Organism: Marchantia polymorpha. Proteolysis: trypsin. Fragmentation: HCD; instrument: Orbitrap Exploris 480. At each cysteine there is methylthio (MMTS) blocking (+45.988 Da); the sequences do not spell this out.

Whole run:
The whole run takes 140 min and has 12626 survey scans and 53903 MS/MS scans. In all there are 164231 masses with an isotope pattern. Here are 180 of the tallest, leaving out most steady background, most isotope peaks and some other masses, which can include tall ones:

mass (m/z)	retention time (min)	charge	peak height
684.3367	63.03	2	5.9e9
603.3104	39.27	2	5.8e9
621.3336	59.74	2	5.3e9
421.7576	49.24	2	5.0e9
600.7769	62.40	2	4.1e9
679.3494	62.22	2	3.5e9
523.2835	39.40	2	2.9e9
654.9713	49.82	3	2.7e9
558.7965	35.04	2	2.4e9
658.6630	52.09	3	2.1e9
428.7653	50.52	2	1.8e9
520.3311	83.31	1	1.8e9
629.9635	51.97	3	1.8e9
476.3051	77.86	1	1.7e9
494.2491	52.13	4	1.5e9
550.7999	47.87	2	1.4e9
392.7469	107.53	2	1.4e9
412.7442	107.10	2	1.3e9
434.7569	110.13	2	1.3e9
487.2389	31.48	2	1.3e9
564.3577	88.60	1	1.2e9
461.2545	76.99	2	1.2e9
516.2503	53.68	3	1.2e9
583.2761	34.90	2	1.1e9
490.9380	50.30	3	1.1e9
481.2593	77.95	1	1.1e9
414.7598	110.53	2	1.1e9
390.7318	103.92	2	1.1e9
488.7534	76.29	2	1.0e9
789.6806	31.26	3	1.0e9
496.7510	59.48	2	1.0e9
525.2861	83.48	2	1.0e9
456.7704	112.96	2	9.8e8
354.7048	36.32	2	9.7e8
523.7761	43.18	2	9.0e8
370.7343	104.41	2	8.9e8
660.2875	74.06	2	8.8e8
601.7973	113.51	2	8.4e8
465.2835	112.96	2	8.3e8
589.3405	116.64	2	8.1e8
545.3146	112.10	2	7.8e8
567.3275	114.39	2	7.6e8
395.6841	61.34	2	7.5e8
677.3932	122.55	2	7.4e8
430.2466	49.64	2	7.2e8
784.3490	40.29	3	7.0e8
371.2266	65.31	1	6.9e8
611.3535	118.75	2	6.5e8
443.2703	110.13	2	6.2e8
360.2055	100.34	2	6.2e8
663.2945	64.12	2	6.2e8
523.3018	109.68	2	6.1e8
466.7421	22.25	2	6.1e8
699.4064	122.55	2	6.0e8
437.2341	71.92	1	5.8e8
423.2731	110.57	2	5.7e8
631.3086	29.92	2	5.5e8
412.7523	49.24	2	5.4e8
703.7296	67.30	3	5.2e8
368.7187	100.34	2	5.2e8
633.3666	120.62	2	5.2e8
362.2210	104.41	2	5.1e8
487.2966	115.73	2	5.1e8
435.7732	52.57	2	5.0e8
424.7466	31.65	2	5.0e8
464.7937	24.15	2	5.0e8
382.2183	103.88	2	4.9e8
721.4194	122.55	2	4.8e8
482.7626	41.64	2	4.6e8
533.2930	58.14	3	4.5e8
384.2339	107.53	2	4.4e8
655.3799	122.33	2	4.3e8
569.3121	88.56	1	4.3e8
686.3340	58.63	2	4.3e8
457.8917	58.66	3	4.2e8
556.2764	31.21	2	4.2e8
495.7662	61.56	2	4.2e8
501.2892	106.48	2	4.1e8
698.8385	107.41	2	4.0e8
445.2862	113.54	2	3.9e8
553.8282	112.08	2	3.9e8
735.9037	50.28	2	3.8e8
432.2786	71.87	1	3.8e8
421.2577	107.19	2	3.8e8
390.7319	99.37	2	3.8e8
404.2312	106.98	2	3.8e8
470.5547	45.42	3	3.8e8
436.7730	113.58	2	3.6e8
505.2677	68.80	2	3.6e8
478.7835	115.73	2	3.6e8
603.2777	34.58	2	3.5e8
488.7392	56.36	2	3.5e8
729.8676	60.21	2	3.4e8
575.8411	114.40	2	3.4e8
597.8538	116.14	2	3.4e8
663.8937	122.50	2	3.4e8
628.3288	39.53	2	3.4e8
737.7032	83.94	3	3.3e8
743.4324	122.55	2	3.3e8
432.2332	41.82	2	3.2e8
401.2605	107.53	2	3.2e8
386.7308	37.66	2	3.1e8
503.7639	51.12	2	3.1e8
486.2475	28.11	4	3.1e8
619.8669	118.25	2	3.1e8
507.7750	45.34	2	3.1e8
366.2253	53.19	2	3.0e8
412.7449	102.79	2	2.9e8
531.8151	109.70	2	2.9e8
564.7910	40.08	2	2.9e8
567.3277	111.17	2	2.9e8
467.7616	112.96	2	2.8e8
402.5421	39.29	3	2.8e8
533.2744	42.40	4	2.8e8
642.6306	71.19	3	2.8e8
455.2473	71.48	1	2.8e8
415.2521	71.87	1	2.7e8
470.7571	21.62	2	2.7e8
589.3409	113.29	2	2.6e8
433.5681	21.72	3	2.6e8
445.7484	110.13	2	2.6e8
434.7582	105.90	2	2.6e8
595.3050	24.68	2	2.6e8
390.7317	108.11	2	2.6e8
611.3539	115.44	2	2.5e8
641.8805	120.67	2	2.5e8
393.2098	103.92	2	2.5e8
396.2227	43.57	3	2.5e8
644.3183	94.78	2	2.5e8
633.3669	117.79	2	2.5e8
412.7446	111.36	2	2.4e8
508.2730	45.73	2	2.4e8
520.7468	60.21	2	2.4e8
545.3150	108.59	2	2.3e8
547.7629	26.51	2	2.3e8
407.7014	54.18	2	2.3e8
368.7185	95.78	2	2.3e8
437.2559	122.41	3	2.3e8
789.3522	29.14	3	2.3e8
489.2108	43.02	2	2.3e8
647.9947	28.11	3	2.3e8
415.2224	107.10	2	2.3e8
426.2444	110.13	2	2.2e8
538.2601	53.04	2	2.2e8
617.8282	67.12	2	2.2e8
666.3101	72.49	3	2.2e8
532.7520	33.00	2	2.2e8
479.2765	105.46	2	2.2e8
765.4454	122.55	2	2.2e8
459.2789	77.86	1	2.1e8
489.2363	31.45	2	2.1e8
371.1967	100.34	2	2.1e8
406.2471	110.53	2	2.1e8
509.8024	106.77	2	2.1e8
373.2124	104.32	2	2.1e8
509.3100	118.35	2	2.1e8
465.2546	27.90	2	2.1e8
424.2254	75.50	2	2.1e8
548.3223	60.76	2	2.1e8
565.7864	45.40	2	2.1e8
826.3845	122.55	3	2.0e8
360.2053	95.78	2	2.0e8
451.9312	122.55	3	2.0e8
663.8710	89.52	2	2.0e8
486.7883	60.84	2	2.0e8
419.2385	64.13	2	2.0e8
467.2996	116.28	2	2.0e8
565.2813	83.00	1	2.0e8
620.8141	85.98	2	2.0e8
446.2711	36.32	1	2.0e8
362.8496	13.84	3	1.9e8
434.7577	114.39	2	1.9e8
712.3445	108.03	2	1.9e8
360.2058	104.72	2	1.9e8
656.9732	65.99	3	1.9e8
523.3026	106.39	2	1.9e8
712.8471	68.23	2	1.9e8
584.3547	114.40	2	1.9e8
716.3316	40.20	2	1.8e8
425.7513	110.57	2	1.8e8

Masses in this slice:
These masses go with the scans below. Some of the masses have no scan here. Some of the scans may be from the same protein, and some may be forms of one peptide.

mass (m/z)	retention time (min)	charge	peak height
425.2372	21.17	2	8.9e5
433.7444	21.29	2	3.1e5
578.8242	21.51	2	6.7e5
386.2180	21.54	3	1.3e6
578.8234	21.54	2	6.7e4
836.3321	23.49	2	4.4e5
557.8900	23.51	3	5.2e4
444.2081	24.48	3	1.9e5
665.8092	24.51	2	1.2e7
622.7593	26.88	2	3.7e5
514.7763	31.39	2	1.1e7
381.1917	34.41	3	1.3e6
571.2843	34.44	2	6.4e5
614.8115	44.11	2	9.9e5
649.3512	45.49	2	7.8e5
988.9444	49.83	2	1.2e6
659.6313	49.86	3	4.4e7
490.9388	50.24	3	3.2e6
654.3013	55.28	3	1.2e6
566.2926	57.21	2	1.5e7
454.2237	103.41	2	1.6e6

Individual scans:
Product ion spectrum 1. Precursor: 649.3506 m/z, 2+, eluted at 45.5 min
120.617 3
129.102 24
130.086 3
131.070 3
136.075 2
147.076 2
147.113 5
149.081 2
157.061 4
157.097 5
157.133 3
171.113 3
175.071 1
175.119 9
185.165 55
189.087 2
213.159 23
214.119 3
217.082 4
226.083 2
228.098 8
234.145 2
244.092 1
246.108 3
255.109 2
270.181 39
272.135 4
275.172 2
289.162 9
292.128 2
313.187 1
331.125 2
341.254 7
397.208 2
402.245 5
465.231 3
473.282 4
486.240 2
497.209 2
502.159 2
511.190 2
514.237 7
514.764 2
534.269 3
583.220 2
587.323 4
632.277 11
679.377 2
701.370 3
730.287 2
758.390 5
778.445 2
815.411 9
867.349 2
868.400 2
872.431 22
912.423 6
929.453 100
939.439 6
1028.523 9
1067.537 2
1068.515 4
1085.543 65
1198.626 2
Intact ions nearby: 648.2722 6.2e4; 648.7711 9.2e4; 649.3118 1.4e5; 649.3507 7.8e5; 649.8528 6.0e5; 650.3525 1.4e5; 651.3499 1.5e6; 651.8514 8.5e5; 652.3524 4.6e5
Fragment matches:
- y1, 175.119
- y2, 289.162
- y3, 402.245
- y4, 473.282
- y5, 587.323
- y6, 701.370
- y7, 758.390
- y8, 815.411
- y9, 872.431
- y10, 929.453
- y10++, 465.231
- y11, 1028.523
- y11++, 514.764
- y12, 1085.543
- y13, 1198.626
- b2, 213.159
- b3, 270.181
- y2-NH3, 272.135
- y10-NH3, 912.423
- y12-NH3, 1068.515
- a2, 185.165
- int GV-CO, 129.102
- int GV, 157.097
- int IG, 171.113
- int GVG, 214.119
Potential peptides:
1. VIGVGGGGNNAINR: almost certain
Source protein: Uncharacterized protein (AXG93_1913s1900, A0A176WIQ3)

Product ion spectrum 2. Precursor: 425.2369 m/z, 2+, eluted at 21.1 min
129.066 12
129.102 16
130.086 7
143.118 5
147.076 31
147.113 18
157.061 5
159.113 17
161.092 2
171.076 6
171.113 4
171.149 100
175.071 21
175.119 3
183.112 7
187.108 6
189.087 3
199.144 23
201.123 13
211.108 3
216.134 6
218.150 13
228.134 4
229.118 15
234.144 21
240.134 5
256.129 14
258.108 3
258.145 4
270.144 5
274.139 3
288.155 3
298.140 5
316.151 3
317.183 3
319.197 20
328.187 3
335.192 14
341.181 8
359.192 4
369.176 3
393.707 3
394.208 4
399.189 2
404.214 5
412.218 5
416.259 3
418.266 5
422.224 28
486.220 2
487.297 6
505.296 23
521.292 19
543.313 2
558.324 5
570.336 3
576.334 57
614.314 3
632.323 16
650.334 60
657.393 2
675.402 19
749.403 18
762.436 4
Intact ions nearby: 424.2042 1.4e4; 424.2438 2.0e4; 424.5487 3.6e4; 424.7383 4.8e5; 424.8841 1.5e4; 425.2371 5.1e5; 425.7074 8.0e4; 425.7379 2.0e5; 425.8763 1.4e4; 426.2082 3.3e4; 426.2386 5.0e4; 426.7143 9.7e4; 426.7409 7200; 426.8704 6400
Fragment matches:
- y1, 147.113
- y2, 218.150
- y3, 319.197
- y4, 418.266
- y5, 505.296
- y6, 576.334
- y7, 675.402
- y8, 762.436
- b2, 175.071
- b3, 274.139
- b7, 632.323
- y1-H2O, 129.102
- y1-NH3, 130.086
- y2-NH3, 201.123
- y6-H2O, 558.324
- y7-H2O, 657.393
- b2-H2O, 157.061
- b3-H2O, 256.129
- b7-H2O, 614.314
- a2, 147.076
- int SVA-H2O, 240.134
- int SVA, 258.145
- int SVT-H2O, 270.144
- int SVT, 288.155
- int ASVT, 359.192
Potential peptides:
1. SSVASVTAK: almost certain
Source protein: N-acetyltransferase domain-containing protein (AXG93_1040s1200, A0A176VI34)

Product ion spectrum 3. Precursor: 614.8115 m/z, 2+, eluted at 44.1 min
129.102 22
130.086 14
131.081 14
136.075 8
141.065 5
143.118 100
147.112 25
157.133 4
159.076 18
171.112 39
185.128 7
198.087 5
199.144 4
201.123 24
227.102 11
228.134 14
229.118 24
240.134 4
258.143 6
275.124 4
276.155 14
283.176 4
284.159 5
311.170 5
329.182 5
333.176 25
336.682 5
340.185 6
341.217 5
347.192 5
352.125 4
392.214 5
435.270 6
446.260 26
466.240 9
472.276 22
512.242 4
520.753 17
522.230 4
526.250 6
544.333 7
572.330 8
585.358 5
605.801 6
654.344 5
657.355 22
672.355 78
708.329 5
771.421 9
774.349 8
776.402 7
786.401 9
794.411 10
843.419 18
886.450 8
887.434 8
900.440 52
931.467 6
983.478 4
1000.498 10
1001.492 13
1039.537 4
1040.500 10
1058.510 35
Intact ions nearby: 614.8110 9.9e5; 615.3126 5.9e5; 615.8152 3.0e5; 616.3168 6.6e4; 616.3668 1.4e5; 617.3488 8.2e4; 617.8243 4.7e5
Fragment matches:
- y1, 147.112
- y2, 276.155
- y3, 333.176
- y4, 446.260
- y6, 672.355
- y6++, 336.682
- y7, 786.401
- y8, 843.419
- y9, 900.440
- y10, 1001.492
- y11, 1058.510
- b2, 171.112
- b3, 228.134
- b4, 329.182
- y1-H2O, 129.102
- y1-NH3, 130.086
- y2-H2O, 258.143
- y6-H2O, 654.344
- y10-H2O, 983.478
- y11-H2O, 1040.500
- y11-H2O++, 520.753
- b4-H2O, 311.170
- a2, 143.118
- prec-H2O++, 605.801
- int GT-CO, 131.081
- int GT-H2O, 141.065
- int GT, 159.076
- int PE, 227.102
- int PEL, 340.185
- int PELGE, 526.250
Potential peptides:
1. GLGTGGNPELGEK: almost certain
Source protein: Uncharacterized protein (AXG93_1913s1900, A0A176WIQ3)

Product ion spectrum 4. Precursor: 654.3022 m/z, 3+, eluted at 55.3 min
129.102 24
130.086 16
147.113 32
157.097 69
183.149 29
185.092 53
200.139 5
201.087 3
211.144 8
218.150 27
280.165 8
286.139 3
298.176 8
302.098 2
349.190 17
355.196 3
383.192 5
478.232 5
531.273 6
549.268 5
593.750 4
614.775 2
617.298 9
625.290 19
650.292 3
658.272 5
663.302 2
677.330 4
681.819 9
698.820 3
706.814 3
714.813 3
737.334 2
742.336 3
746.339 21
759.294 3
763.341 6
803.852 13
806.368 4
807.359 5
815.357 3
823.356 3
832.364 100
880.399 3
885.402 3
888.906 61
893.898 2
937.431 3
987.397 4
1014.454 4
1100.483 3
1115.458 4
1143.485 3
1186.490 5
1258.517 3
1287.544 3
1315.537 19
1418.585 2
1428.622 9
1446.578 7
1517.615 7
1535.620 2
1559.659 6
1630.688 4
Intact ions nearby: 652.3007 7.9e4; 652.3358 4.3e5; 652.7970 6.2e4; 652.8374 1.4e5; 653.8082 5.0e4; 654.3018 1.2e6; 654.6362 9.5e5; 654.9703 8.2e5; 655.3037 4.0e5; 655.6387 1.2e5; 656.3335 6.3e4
Fragment matches:
- y1, 147.113
- y2, 218.150
- y3, 349.190
- y4, 478.232
- y5, 549.268
- y6, 677.330
- y7, 806.368
- y9++, 531.273
- y11++, 617.298
- y12++, 681.819
- y13++, 746.339
- y14++, 803.852
- y15++, 832.364
- y16++, 888.906
- y17++, 937.431
- y17+++, 625.290
- b2, 185.092
- b3, 298.176
- b4, 355.196
- b13++, 706.814
- b14++, 742.336
- y1-H2O, 129.102
- y1-NH3, 130.086
- y2-H2O, 200.139
- y13-H2O++, 737.334
- y15-H2O++, 823.356
- y16-NH3++, 880.399
- b3-H2O, 280.165
- a2, 157.097
- int PL-CO, 183.149
- int AE, 201.087
- int PL, 211.144
- int LGD, 286.139
- int GDE, 302.098
- int PLGD, 383.192
Potential peptides:
1. SPLGDEEGDRVEQAEMAK: almost certain
Source protein: POTRA domain-containing protein (AXG93_4182s1260, A0A176VE19)

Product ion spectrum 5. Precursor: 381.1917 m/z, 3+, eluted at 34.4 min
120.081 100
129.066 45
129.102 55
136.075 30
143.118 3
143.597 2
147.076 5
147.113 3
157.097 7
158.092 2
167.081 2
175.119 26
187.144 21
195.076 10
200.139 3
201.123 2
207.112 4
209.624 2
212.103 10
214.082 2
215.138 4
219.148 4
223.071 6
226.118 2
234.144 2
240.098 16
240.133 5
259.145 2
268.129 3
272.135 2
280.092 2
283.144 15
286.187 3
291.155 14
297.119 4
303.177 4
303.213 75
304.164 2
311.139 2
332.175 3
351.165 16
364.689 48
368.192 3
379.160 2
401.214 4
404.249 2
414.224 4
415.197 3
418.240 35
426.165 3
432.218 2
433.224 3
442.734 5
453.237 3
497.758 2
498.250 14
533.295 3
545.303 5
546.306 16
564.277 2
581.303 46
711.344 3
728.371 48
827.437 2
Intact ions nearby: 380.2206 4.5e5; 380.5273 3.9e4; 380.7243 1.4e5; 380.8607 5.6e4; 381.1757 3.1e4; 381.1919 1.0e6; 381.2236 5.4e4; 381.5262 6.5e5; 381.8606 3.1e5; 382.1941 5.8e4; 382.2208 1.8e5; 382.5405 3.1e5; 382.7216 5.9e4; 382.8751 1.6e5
Fragment matches:
- y1, 175.119
- y2, 303.213
- y3, 418.240
- y3++, 209.624
- y4, 581.303
- y4++, 291.155
- y5, 728.371
- y5++, 364.689
- y6, 827.437
- y6++, 414.224
- y7++, 442.734
- y1-NH3, 158.092
- y2-NH3, 286.187
- y2-NH3++, 143.597
- y3-NH3, 401.214
- y4-NH3, 564.277
- y5-NH3, 711.344
- y8-H2O++, 497.758
- y8-NH3++, 498.250
- b2-H2O, 240.098
- b3-H2O, 297.119
- int GV-CO, 129.102
- int GV, 157.097
- int FY-CO, 283.144
- int GVF, 304.164
- int FY, 311.139
- int FYD, 426.165
- imm F, 120.081
- imm Y, 136.075
Potential peptides:
1. EQGVFYDKR: almost certain
Source protein: COR domain-containing protein (Mp_1g27080, A0AAF6AUR5)

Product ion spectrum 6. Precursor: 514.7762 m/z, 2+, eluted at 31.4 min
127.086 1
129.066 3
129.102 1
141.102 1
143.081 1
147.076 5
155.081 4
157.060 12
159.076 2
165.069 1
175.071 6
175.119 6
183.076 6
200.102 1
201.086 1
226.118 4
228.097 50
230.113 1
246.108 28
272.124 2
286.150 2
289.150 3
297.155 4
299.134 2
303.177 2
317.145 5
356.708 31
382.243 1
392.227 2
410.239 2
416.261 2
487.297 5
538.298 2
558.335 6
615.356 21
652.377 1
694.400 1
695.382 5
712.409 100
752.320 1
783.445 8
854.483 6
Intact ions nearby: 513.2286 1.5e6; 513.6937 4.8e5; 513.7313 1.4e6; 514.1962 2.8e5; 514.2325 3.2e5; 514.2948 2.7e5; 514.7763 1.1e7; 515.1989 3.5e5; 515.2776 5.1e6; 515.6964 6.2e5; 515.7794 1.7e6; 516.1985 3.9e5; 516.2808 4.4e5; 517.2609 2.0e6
Fragment matches:
- y1, 175.119
- y2, 303.177
- y3, 416.261
- y4, 487.297
- y5, 558.335
- y6, 615.356
- y7, 712.409
- y7++, 356.708
- y8, 783.445
- y8++, 392.227
- y9, 854.483
- b2, 175.071
- b3, 246.108
- b4, 317.145
- y2-NH3, 286.150
- y7-NH3, 695.382
- b2-H2O, 157.060
- b3-H2O, 228.097
- b4-H2O, 299.134
- a2, 147.076
- a4, 289.150
- int PG-CO, 127.086
- int GA, 129.066
- int AA, 143.081
- int PG, 155.081
- int SA, 159.076
- int GAA, 200.102
- int APG, 226.118
- int SAA, 230.113
- int AAPG, 297.155
- int PGAAL, 410.239
- int PGAALQ, 538.298
Potential peptides:
1. SSAAPGAALQR: almost certain
Source protein: COR domain-containing protein (Mp_1g27080, A0AAF6AUR5)

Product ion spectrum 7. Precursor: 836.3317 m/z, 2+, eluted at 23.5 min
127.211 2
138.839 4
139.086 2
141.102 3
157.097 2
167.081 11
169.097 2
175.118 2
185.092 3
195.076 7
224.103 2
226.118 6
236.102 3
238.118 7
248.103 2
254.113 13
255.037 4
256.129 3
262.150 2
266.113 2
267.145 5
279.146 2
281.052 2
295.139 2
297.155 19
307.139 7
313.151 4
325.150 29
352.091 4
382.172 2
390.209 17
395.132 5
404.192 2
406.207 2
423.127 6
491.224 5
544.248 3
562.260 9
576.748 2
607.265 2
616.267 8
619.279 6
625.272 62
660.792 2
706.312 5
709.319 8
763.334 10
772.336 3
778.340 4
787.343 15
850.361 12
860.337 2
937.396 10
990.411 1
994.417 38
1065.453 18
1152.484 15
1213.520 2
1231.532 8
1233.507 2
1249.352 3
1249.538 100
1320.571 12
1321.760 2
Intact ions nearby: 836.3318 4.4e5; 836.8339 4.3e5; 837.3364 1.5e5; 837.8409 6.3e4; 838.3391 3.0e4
Fragment matches:
- y1, 175.118
- y2, 262.150
- y4, 390.209
- y6, 562.260
- y7, 619.279
- y8, 706.312
- y9, 763.334
- y9++, 382.172
- y10, 850.361
- y11, 937.396
- y12, 994.417
- y13, 1065.453
- y14, 1152.484
- y14++, 576.748
- y15, 1249.538
- y15++, 625.272
- y16, 1320.571
- y16++, 660.792
- y17++, 709.319
- b2, 255.037
- b3, 352.091
- b4, 423.127
- y6-H2O, 544.248
- y15-H2O, 1231.532
- y15-H2O++, 616.267
- b3-H3PO4, 254.113
- b4-H3PO4, 325.150
- a4, 395.132
- prec-H3PO4++, 787.343
- int PA-CO, 141.102
- int PS-CO, 157.097
- int PS-H2O, 167.081
- int PA, 169.097
- int PS, 185.092
- int APS-H2O, 238.118
- int APS, 256.129
- int PSAG, 313.151
Potential peptides:
1. SS[+79.9663]PAPSAGSSGSGGDGASR: highly likely
2. S[+79.9663]SPAPSAGSSGSGGDGASR: less likely
Source protein: COR domain-containing protein (Mp_1g27080, A0AAF6AUR5)

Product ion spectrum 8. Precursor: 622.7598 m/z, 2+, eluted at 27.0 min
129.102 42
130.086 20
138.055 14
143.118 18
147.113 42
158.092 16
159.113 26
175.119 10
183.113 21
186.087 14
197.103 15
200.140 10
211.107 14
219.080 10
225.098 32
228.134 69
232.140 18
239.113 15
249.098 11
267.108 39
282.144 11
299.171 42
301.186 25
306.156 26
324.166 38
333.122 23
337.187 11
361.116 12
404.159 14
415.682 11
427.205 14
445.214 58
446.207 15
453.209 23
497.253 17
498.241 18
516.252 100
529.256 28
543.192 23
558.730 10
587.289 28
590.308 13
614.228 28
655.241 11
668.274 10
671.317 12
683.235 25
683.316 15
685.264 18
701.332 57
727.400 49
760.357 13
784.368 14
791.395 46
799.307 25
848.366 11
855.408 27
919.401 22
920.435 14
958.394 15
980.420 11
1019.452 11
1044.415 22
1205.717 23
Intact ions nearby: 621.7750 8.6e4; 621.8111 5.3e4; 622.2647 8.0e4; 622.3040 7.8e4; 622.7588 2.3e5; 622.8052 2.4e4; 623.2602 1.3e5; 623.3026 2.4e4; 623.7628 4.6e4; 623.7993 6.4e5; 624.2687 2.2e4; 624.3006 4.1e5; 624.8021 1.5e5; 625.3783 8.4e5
Fragment matches:
- y1, 175.119
- y2, 232.140
- y5, 543.192
- y6, 614.228
- y7, 685.264
- y8, 799.307
- b2, 228.134
- b3, 299.171
- b4, 446.207
- y1-NH3, 158.092
- y5-H3PO4, 445.214
- y6-H3PO4, 516.252
- y7-H3PO4, 587.289
- y8-H3PO4, 701.332
- y9-H3PO4, 848.366
- y10-H3PO4, 919.401
- b2-NH3, 211.107
- b3-NH3, 282.144
- a2, 200.140
- int NAM[+15.9949], 333.122
- int AM[+15.9949]NA, 404.159
Potential peptides:
1. LNAM[+15.9949]NAAGSS[+79.9663]GR: more likely than not
2. LNAM[+15.9949]NAAGS[+79.9663]SGR: less likely
Source protein: COR domain-containing protein (Mp_1g27080, A0AAF6AUR5)

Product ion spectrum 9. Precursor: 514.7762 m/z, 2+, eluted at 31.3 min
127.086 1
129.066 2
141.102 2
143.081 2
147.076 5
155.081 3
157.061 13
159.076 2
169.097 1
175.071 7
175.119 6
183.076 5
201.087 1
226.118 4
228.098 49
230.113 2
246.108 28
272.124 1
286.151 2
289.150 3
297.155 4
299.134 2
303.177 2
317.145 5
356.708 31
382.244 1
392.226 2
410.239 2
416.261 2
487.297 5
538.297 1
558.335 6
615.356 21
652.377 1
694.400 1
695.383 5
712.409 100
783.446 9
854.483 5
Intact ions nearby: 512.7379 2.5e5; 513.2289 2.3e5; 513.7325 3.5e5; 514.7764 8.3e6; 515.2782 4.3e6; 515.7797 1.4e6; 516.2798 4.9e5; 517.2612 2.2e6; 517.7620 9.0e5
The same precursor as scan 6 and at about the same time. The peaks in common include that scan's y4, y5, y6, y7, y7++, y8, y8++ and y9.
Fragment matches:
- y1, 175.119
- y2, 303.177
- y3, 416.261
- y4, 487.297
- y5, 558.335
- y6, 615.356
- y7, 712.409
- y7++, 356.708
- y8, 783.446
- y8++, 392.226
- y9, 854.483
- b2, 175.071
- b3, 246.108
- b4, 317.145
- y2-NH3, 286.151
- y7-NH3, 695.383
- b2-H2O, 157.061
- b3-H2O, 228.098
- b4-H2O, 299.134
- a2, 147.076
- a4, 289.150
- int PG-CO, 127.086
- int GA, 129.066
- int AP-CO, 141.102
- int AA, 143.081
- int PG, 155.081
- int SA, 159.076
- int AP, 169.097
- int APG, 226.118
- int SAA, 230.113
- int AAPG, 297.155
- int PGAAL, 410.239
- int PGAALQ, 538.297
Potential peptides:
1. SSAAPGAALQR: almost certain
Source protein: COR domain-containing protein (Mp_1g27080, A0AAF6AUR5)

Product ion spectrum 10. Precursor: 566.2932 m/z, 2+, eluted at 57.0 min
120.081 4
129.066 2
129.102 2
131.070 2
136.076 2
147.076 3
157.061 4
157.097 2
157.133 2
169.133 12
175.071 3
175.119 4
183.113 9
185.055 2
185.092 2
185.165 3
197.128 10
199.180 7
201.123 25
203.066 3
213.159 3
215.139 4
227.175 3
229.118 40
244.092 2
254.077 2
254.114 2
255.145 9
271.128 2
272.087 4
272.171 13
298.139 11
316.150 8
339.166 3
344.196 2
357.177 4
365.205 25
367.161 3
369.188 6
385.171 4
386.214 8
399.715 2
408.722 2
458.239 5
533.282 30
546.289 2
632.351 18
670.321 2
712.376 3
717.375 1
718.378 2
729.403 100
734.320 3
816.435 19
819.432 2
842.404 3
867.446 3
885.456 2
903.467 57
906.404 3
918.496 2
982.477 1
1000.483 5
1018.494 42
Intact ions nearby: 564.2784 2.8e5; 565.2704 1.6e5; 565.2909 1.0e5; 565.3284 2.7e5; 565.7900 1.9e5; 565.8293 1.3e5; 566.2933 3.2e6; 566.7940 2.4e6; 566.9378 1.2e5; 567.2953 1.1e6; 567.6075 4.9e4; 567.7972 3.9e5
Fragment matches:
- y1, 175.119
- y2, 272.171
- y3, 386.214
- y4, 533.282
- y5, 632.351
- y6, 729.403
- y6++, 365.205
- y7, 816.435
- y7++, 408.722
- y8, 903.467
- y9, 1018.494
- b2, 229.118
- b3, 316.150
- y2-NH3, 255.145
- y3-NH3, 369.188
- y6-NH3, 712.376
- y7-H2O++, 399.715
- y8-H2O, 885.456
- y9-H2O, 1000.483
- b3-H2O, 298.139
- b4-H2O, 385.171
- b8-H2O, 842.404
- a2, 201.123
- int SS-CO, 147.076
- int SS-H2O, 157.061
- int SP-CO, 157.097
- int PV-CO, 169.133
- int SS, 175.071
- int DS-H2O, 185.055
- int SP, 185.092
- int PV, 197.128
- int DS, 203.066
- int PVF, 344.196
- int PVFN, 458.239
- imm F, 120.081
Potential peptides:
1. IDSSPVFNPR: almost certain
Source protein: COR domain-containing protein (Mp_1g27080, A0AAF6AUR5)

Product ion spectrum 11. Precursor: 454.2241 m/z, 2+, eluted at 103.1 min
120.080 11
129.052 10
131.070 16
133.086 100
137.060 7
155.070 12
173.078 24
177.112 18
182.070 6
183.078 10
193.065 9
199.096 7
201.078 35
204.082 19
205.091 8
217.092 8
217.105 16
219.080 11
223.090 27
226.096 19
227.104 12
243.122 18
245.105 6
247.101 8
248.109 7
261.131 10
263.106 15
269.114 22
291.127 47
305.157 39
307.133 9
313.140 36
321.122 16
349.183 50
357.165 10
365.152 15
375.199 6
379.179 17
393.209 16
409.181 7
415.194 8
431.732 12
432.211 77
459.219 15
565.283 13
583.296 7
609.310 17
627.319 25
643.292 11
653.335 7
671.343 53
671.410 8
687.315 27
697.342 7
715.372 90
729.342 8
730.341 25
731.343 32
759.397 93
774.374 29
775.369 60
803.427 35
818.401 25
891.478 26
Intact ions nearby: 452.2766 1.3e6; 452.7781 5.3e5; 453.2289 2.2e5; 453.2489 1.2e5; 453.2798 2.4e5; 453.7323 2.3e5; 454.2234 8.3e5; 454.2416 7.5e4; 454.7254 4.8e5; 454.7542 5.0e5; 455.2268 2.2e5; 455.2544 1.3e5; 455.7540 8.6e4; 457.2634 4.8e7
Fragment matches: nothing assigned
Potential peptides: no peptide assigned

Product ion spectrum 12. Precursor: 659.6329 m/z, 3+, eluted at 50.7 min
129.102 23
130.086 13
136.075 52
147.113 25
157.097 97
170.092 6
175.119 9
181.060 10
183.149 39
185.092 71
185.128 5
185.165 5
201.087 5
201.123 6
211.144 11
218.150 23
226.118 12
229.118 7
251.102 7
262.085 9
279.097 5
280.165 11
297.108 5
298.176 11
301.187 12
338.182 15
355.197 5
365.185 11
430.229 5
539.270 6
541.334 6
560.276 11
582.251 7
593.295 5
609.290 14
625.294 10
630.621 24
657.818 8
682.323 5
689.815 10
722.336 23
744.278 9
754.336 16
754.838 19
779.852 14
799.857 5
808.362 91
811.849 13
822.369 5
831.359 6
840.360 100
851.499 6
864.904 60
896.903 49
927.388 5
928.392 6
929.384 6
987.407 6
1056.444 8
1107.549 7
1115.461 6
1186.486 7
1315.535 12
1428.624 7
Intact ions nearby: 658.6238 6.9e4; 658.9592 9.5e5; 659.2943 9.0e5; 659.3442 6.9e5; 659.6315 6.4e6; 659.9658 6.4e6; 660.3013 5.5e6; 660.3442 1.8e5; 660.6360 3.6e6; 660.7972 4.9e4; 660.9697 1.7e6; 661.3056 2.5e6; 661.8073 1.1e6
Compared with scan 4, this peptide measures about 15.99 Da heavier. The peaks in common include scan 4's b2, b3, b4, y1 and y2. Shifted by that mass, divided by the ion's charge: that scan's y3 to 365.185, y7 to 822.369, y9++ to 539.270, y11++ to 625.294, y12++ to 689.815.
Fragment matches:
- y1, 147.113
- y2, 218.150
- y3, 365.185
- y7, 822.369
- y9++, 539.270
- y11++, 625.294
- y12++, 689.815
- y13++, 754.336
- y14++, 811.849
- y15++, 840.360
- y16++, 896.903
- y17+++, 630.621
- b2, 185.092
- b3, 298.176
- b4, 355.197
- y1-H2O, 129.102
- y1-NH3, 130.086
- y2-NH3, 201.123
- y3-CH4SO, 301.187
- y4-CH4SO, 430.229
- y11-CH4SO++, 593.295
- y12-CH4SO++, 657.818
- y13-CH4SO++, 722.336
- y14-CH4SO++, 779.852
- y15-CH4SO++, 808.362
- y15-H2O++, 831.359
- y16-CH4SO++, 864.904
- b3-H2O, 280.165
- a2, 157.097
- int PL-CO, 183.149
- int AE, 201.087
- int PL, 211.144
- int VE, 229.118
- y13++ 13C, 754.838
Potential peptides:
1. SPLGDEEGDRVEQAEM[+15.9949]AK: almost certain
Source protein: POTRA domain-containing protein (AXG93_4182s1260, A0A176VE19)

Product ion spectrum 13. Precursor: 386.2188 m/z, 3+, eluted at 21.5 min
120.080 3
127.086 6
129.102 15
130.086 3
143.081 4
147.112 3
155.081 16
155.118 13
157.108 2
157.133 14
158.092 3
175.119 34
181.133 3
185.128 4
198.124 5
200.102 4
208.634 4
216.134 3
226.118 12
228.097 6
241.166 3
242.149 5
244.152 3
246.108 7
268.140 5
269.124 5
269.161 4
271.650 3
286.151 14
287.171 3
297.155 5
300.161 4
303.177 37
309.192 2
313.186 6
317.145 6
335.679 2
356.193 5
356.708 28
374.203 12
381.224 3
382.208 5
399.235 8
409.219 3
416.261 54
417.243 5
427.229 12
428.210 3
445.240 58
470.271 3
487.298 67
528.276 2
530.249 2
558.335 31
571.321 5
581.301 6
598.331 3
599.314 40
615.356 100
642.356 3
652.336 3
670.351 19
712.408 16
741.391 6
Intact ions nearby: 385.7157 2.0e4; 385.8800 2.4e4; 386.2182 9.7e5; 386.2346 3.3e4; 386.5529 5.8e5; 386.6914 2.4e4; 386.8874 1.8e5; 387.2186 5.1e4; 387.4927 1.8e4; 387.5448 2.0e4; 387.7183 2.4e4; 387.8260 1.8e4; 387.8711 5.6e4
Compared with scan 6, this peptide measures about 128.10 Da heavier. The peaks in common include scan 6's y1, y2, y3, y4, y5, y6, y7 and y7++. Shifted by that mass: scan 6's b3 to 374.203 (b4 here), b4 to 445.240 (b5 here).
Fragment matches:
- y1, 175.119
- y2, 303.177
- y3, 416.261
- y3++, 208.634
- y4, 487.298
- y4++, 244.152
- y5, 558.335
- y6, 615.356
- y7, 712.408
- y7++, 356.708
- b2, 216.134
- b4, 374.203
- b5, 445.240
- b6++, 271.650
- b7, 599.314
- b7++, 300.161
- b8, 670.351
- b8++, 335.679
- b9, 741.391
- y1-H2O, 157.108
- y1-NH3, 158.092
- y2-NH3, 286.151
- y3-NH3, 399.235
- y4-NH3, 470.271
- y6-NH3, 598.331
- b2-H2O, 198.124
- b3-H2O++, 143.081
- b4-H2O, 356.193
- b5-H2O, 427.229
- b5-NH3, 428.210
- b7-H2O, 581.301
- b8-H2O, 652.336
- a5, 417.243
- a7, 571.321
- a8, 642.356
- int PG-CO, 127.086
- int PG, 155.081
- int AL-CO, 157.133
- int AL, 185.128
- int GAA, 200.102
- int APG, 226.118
- int SSA-H2O, 228.097
- int LQ, 242.149
- int SSA, 246.108
- int AAPG, 297.155
- int ALQ, 313.186
- int SSAA, 317.145
Potential peptides:
1. KSSAAPGAALQR: almost certain
Source protein: COR domain-containing protein (Mp_1g27080, A0AAF6AUR5)

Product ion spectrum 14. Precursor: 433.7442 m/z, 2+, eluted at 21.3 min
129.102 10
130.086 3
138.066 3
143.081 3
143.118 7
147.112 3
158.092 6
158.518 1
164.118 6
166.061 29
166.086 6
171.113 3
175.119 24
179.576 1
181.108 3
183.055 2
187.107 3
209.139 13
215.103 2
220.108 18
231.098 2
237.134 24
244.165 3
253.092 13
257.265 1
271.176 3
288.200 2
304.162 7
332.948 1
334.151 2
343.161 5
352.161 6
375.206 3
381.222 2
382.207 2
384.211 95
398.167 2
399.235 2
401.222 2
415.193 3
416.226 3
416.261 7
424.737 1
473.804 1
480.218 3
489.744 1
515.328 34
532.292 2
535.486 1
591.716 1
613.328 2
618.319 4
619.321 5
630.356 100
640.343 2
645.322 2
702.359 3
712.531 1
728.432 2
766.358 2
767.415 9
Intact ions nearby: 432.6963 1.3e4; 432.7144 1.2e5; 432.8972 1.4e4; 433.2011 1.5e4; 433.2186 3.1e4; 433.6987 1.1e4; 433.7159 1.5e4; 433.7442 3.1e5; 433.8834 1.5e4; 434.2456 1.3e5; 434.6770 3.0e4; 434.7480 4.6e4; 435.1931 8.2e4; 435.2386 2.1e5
Fragment matches:
- y1, 175.119
- y2, 288.200
- y3, 416.261
- y4, 515.328
- y5, 630.356
- y6, 767.415
- y6++, 384.211
- b2, 237.134
- b3, 352.161
- y1-NH3, 158.092
- y2-NH3, 271.176
- y3-NH3, 399.235
- y5-NH3, 613.328
- y6-H2O++, 375.206
- b3-H2O, 334.151
- a2, 209.139
- prec-H2O++, 424.737
- int DV-CO, 187.107
- int DV, 215.103
- int HD, 253.092
- int DVQ, 343.161
- int HDVQ, 480.218
Potential peptides:
1. VHDVQIR: almost certain
Source protein: POTRA domain-containing protein (AXG93_4182s1260, A0A176VE19)

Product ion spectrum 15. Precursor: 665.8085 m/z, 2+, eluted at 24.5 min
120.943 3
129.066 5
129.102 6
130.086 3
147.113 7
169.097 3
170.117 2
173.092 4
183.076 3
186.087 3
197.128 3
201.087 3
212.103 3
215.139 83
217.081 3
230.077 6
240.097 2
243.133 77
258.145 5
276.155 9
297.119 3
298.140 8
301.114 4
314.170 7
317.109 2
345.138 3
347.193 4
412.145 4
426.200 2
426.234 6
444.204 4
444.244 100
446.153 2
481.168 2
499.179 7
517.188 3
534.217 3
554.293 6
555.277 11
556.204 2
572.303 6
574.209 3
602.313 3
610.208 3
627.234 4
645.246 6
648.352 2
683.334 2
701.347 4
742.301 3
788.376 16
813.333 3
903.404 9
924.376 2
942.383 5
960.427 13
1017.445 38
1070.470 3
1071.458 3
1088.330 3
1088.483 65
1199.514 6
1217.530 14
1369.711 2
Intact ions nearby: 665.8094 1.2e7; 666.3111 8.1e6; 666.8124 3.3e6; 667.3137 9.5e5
Fragment matches:
- y1, 147.113
- y2, 276.155
- y3, 347.193
- y4, 444.244
- y5, 572.303
- y6, 701.347
- y7, 788.376
- y8, 903.404
- y9, 960.427
- y10, 1017.445
- y11, 1088.483
- y12, 1217.530
- b2, 243.133
- b3, 314.170
- y1-H2O, 129.102
- y1-NH3, 130.086
- y2-H2O, 258.145
- y4-H2O, 426.234
- y5-H2O, 554.293
- y5-NH3, 555.277
- y6-H2O, 683.334
- y11-H2O, 1070.470
- y11-NH3, 1071.458
- y12-H2O, 1199.514
- a2, 215.139
- int AG, 129.066
- int PA, 169.097
- int EA-CO, 173.092
- int EA-H2O, 183.076
- int AGG, 186.087
- int EA, 201.087
- int SE, 217.081
- int GGD, 230.077
- int PAE, 298.140
- int AGGD, 301.114
- int GGDS, 317.109
- int SEQ, 345.138
- int EQPA, 426.200
Potential peptides:
1. IEAGGDSEQPAEK: almost certain
Source protein: COR domain-containing protein (Mp_1g27080, A0AAF6AUR5)

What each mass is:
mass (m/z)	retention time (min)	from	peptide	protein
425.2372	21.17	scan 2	SSVASVTAK	N-acetyltransferase domain-containing protein (A0A176VI34)
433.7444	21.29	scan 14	VHDVQIR	POTRA domain-containing protein (A0A176VE19)
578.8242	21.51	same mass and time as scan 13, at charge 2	KSSAAPGAALQR	COR domain-containing protein (A0AAF6AUR5)
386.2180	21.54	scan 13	KSSAAPGAALQR	COR domain-containing protein (A0AAF6AUR5)
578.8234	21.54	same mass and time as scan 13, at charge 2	KSSAAPGAALQR	COR domain-containing protein (A0AAF6AUR5)
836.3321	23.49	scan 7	SS[+79.9663]PAPSAGSSGSGGDGASR (site uncertain)	COR domain-containing protein (A0AAF6AUR5)
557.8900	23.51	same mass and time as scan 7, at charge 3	SS[+79.9663]PAPSAGSSGSGGDGASR (site uncertain)	COR domain-containing protein (A0AAF6AUR5)
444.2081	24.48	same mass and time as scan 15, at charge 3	IEAGGDSEQPAEK	COR domain-containing protein (A0AAF6AUR5)
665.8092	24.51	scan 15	IEAGGDSEQPAEK	COR domain-containing protein (A0AAF6AUR5)
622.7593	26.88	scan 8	LNAM[+15.9949]NAAGSS[+79.9663]GR (site uncertain)	COR domain-containing protein (A0AAF6AUR5)
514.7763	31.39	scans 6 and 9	SSAAPGAALQR	COR domain-containing protein (A0AAF6AUR5)
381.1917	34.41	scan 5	EQGVFYDKR	COR domain-containing protein (A0AAF6AUR5)
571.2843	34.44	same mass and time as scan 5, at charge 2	EQGVFYDKR	COR domain-containing protein (A0AAF6AUR5)
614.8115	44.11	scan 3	GLGTGGNPELGEK	Uncharacterized protein (A0A176WIQ3)
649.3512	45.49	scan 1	VIGVGGGGNNAINR	Uncharacterized protein (A0A176WIQ3)
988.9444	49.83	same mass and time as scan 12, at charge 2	SPLGDEEGDRVEQAEM[+15.9949]AK	POTRA domain-containing protein (A0A176VE19)
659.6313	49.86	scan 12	SPLGDEEGDRVEQAEM[+15.9949]AK	POTRA domain-containing protein (A0A176VE19)
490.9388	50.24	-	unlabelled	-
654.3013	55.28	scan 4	SPLGDEEGDRVEQAEMAK	POTRA domain-containing protein (A0A176VE19)
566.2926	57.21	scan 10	IDSSPVFNPR	COR domain-containing protein (A0AAF6AUR5)
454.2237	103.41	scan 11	unlabelled	-

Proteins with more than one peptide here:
- Scans 1 and 3: 2 peptides of Uncharacterized protein (AXG93_1913s1900, A0A176WIQ3). These scans cover residues 239-252 and 291-303 of its 587 residues.
- Scans 4, 12 and 14: 2 peptides of POTRA domain-containing protein (AXG93_4182s1260, A0A176VE19). These scans cover residues 28-45 and 91-97 of its 607 residues.
- Scans 5, 6, 7, 8, 9, 10, 13 and 15: 7 peptides of COR domain-containing protein (Mp_1g27080, A0AAF6AUR5). These scans cover residues 50-70, 77-88 and 107-148 of its 1638 residues.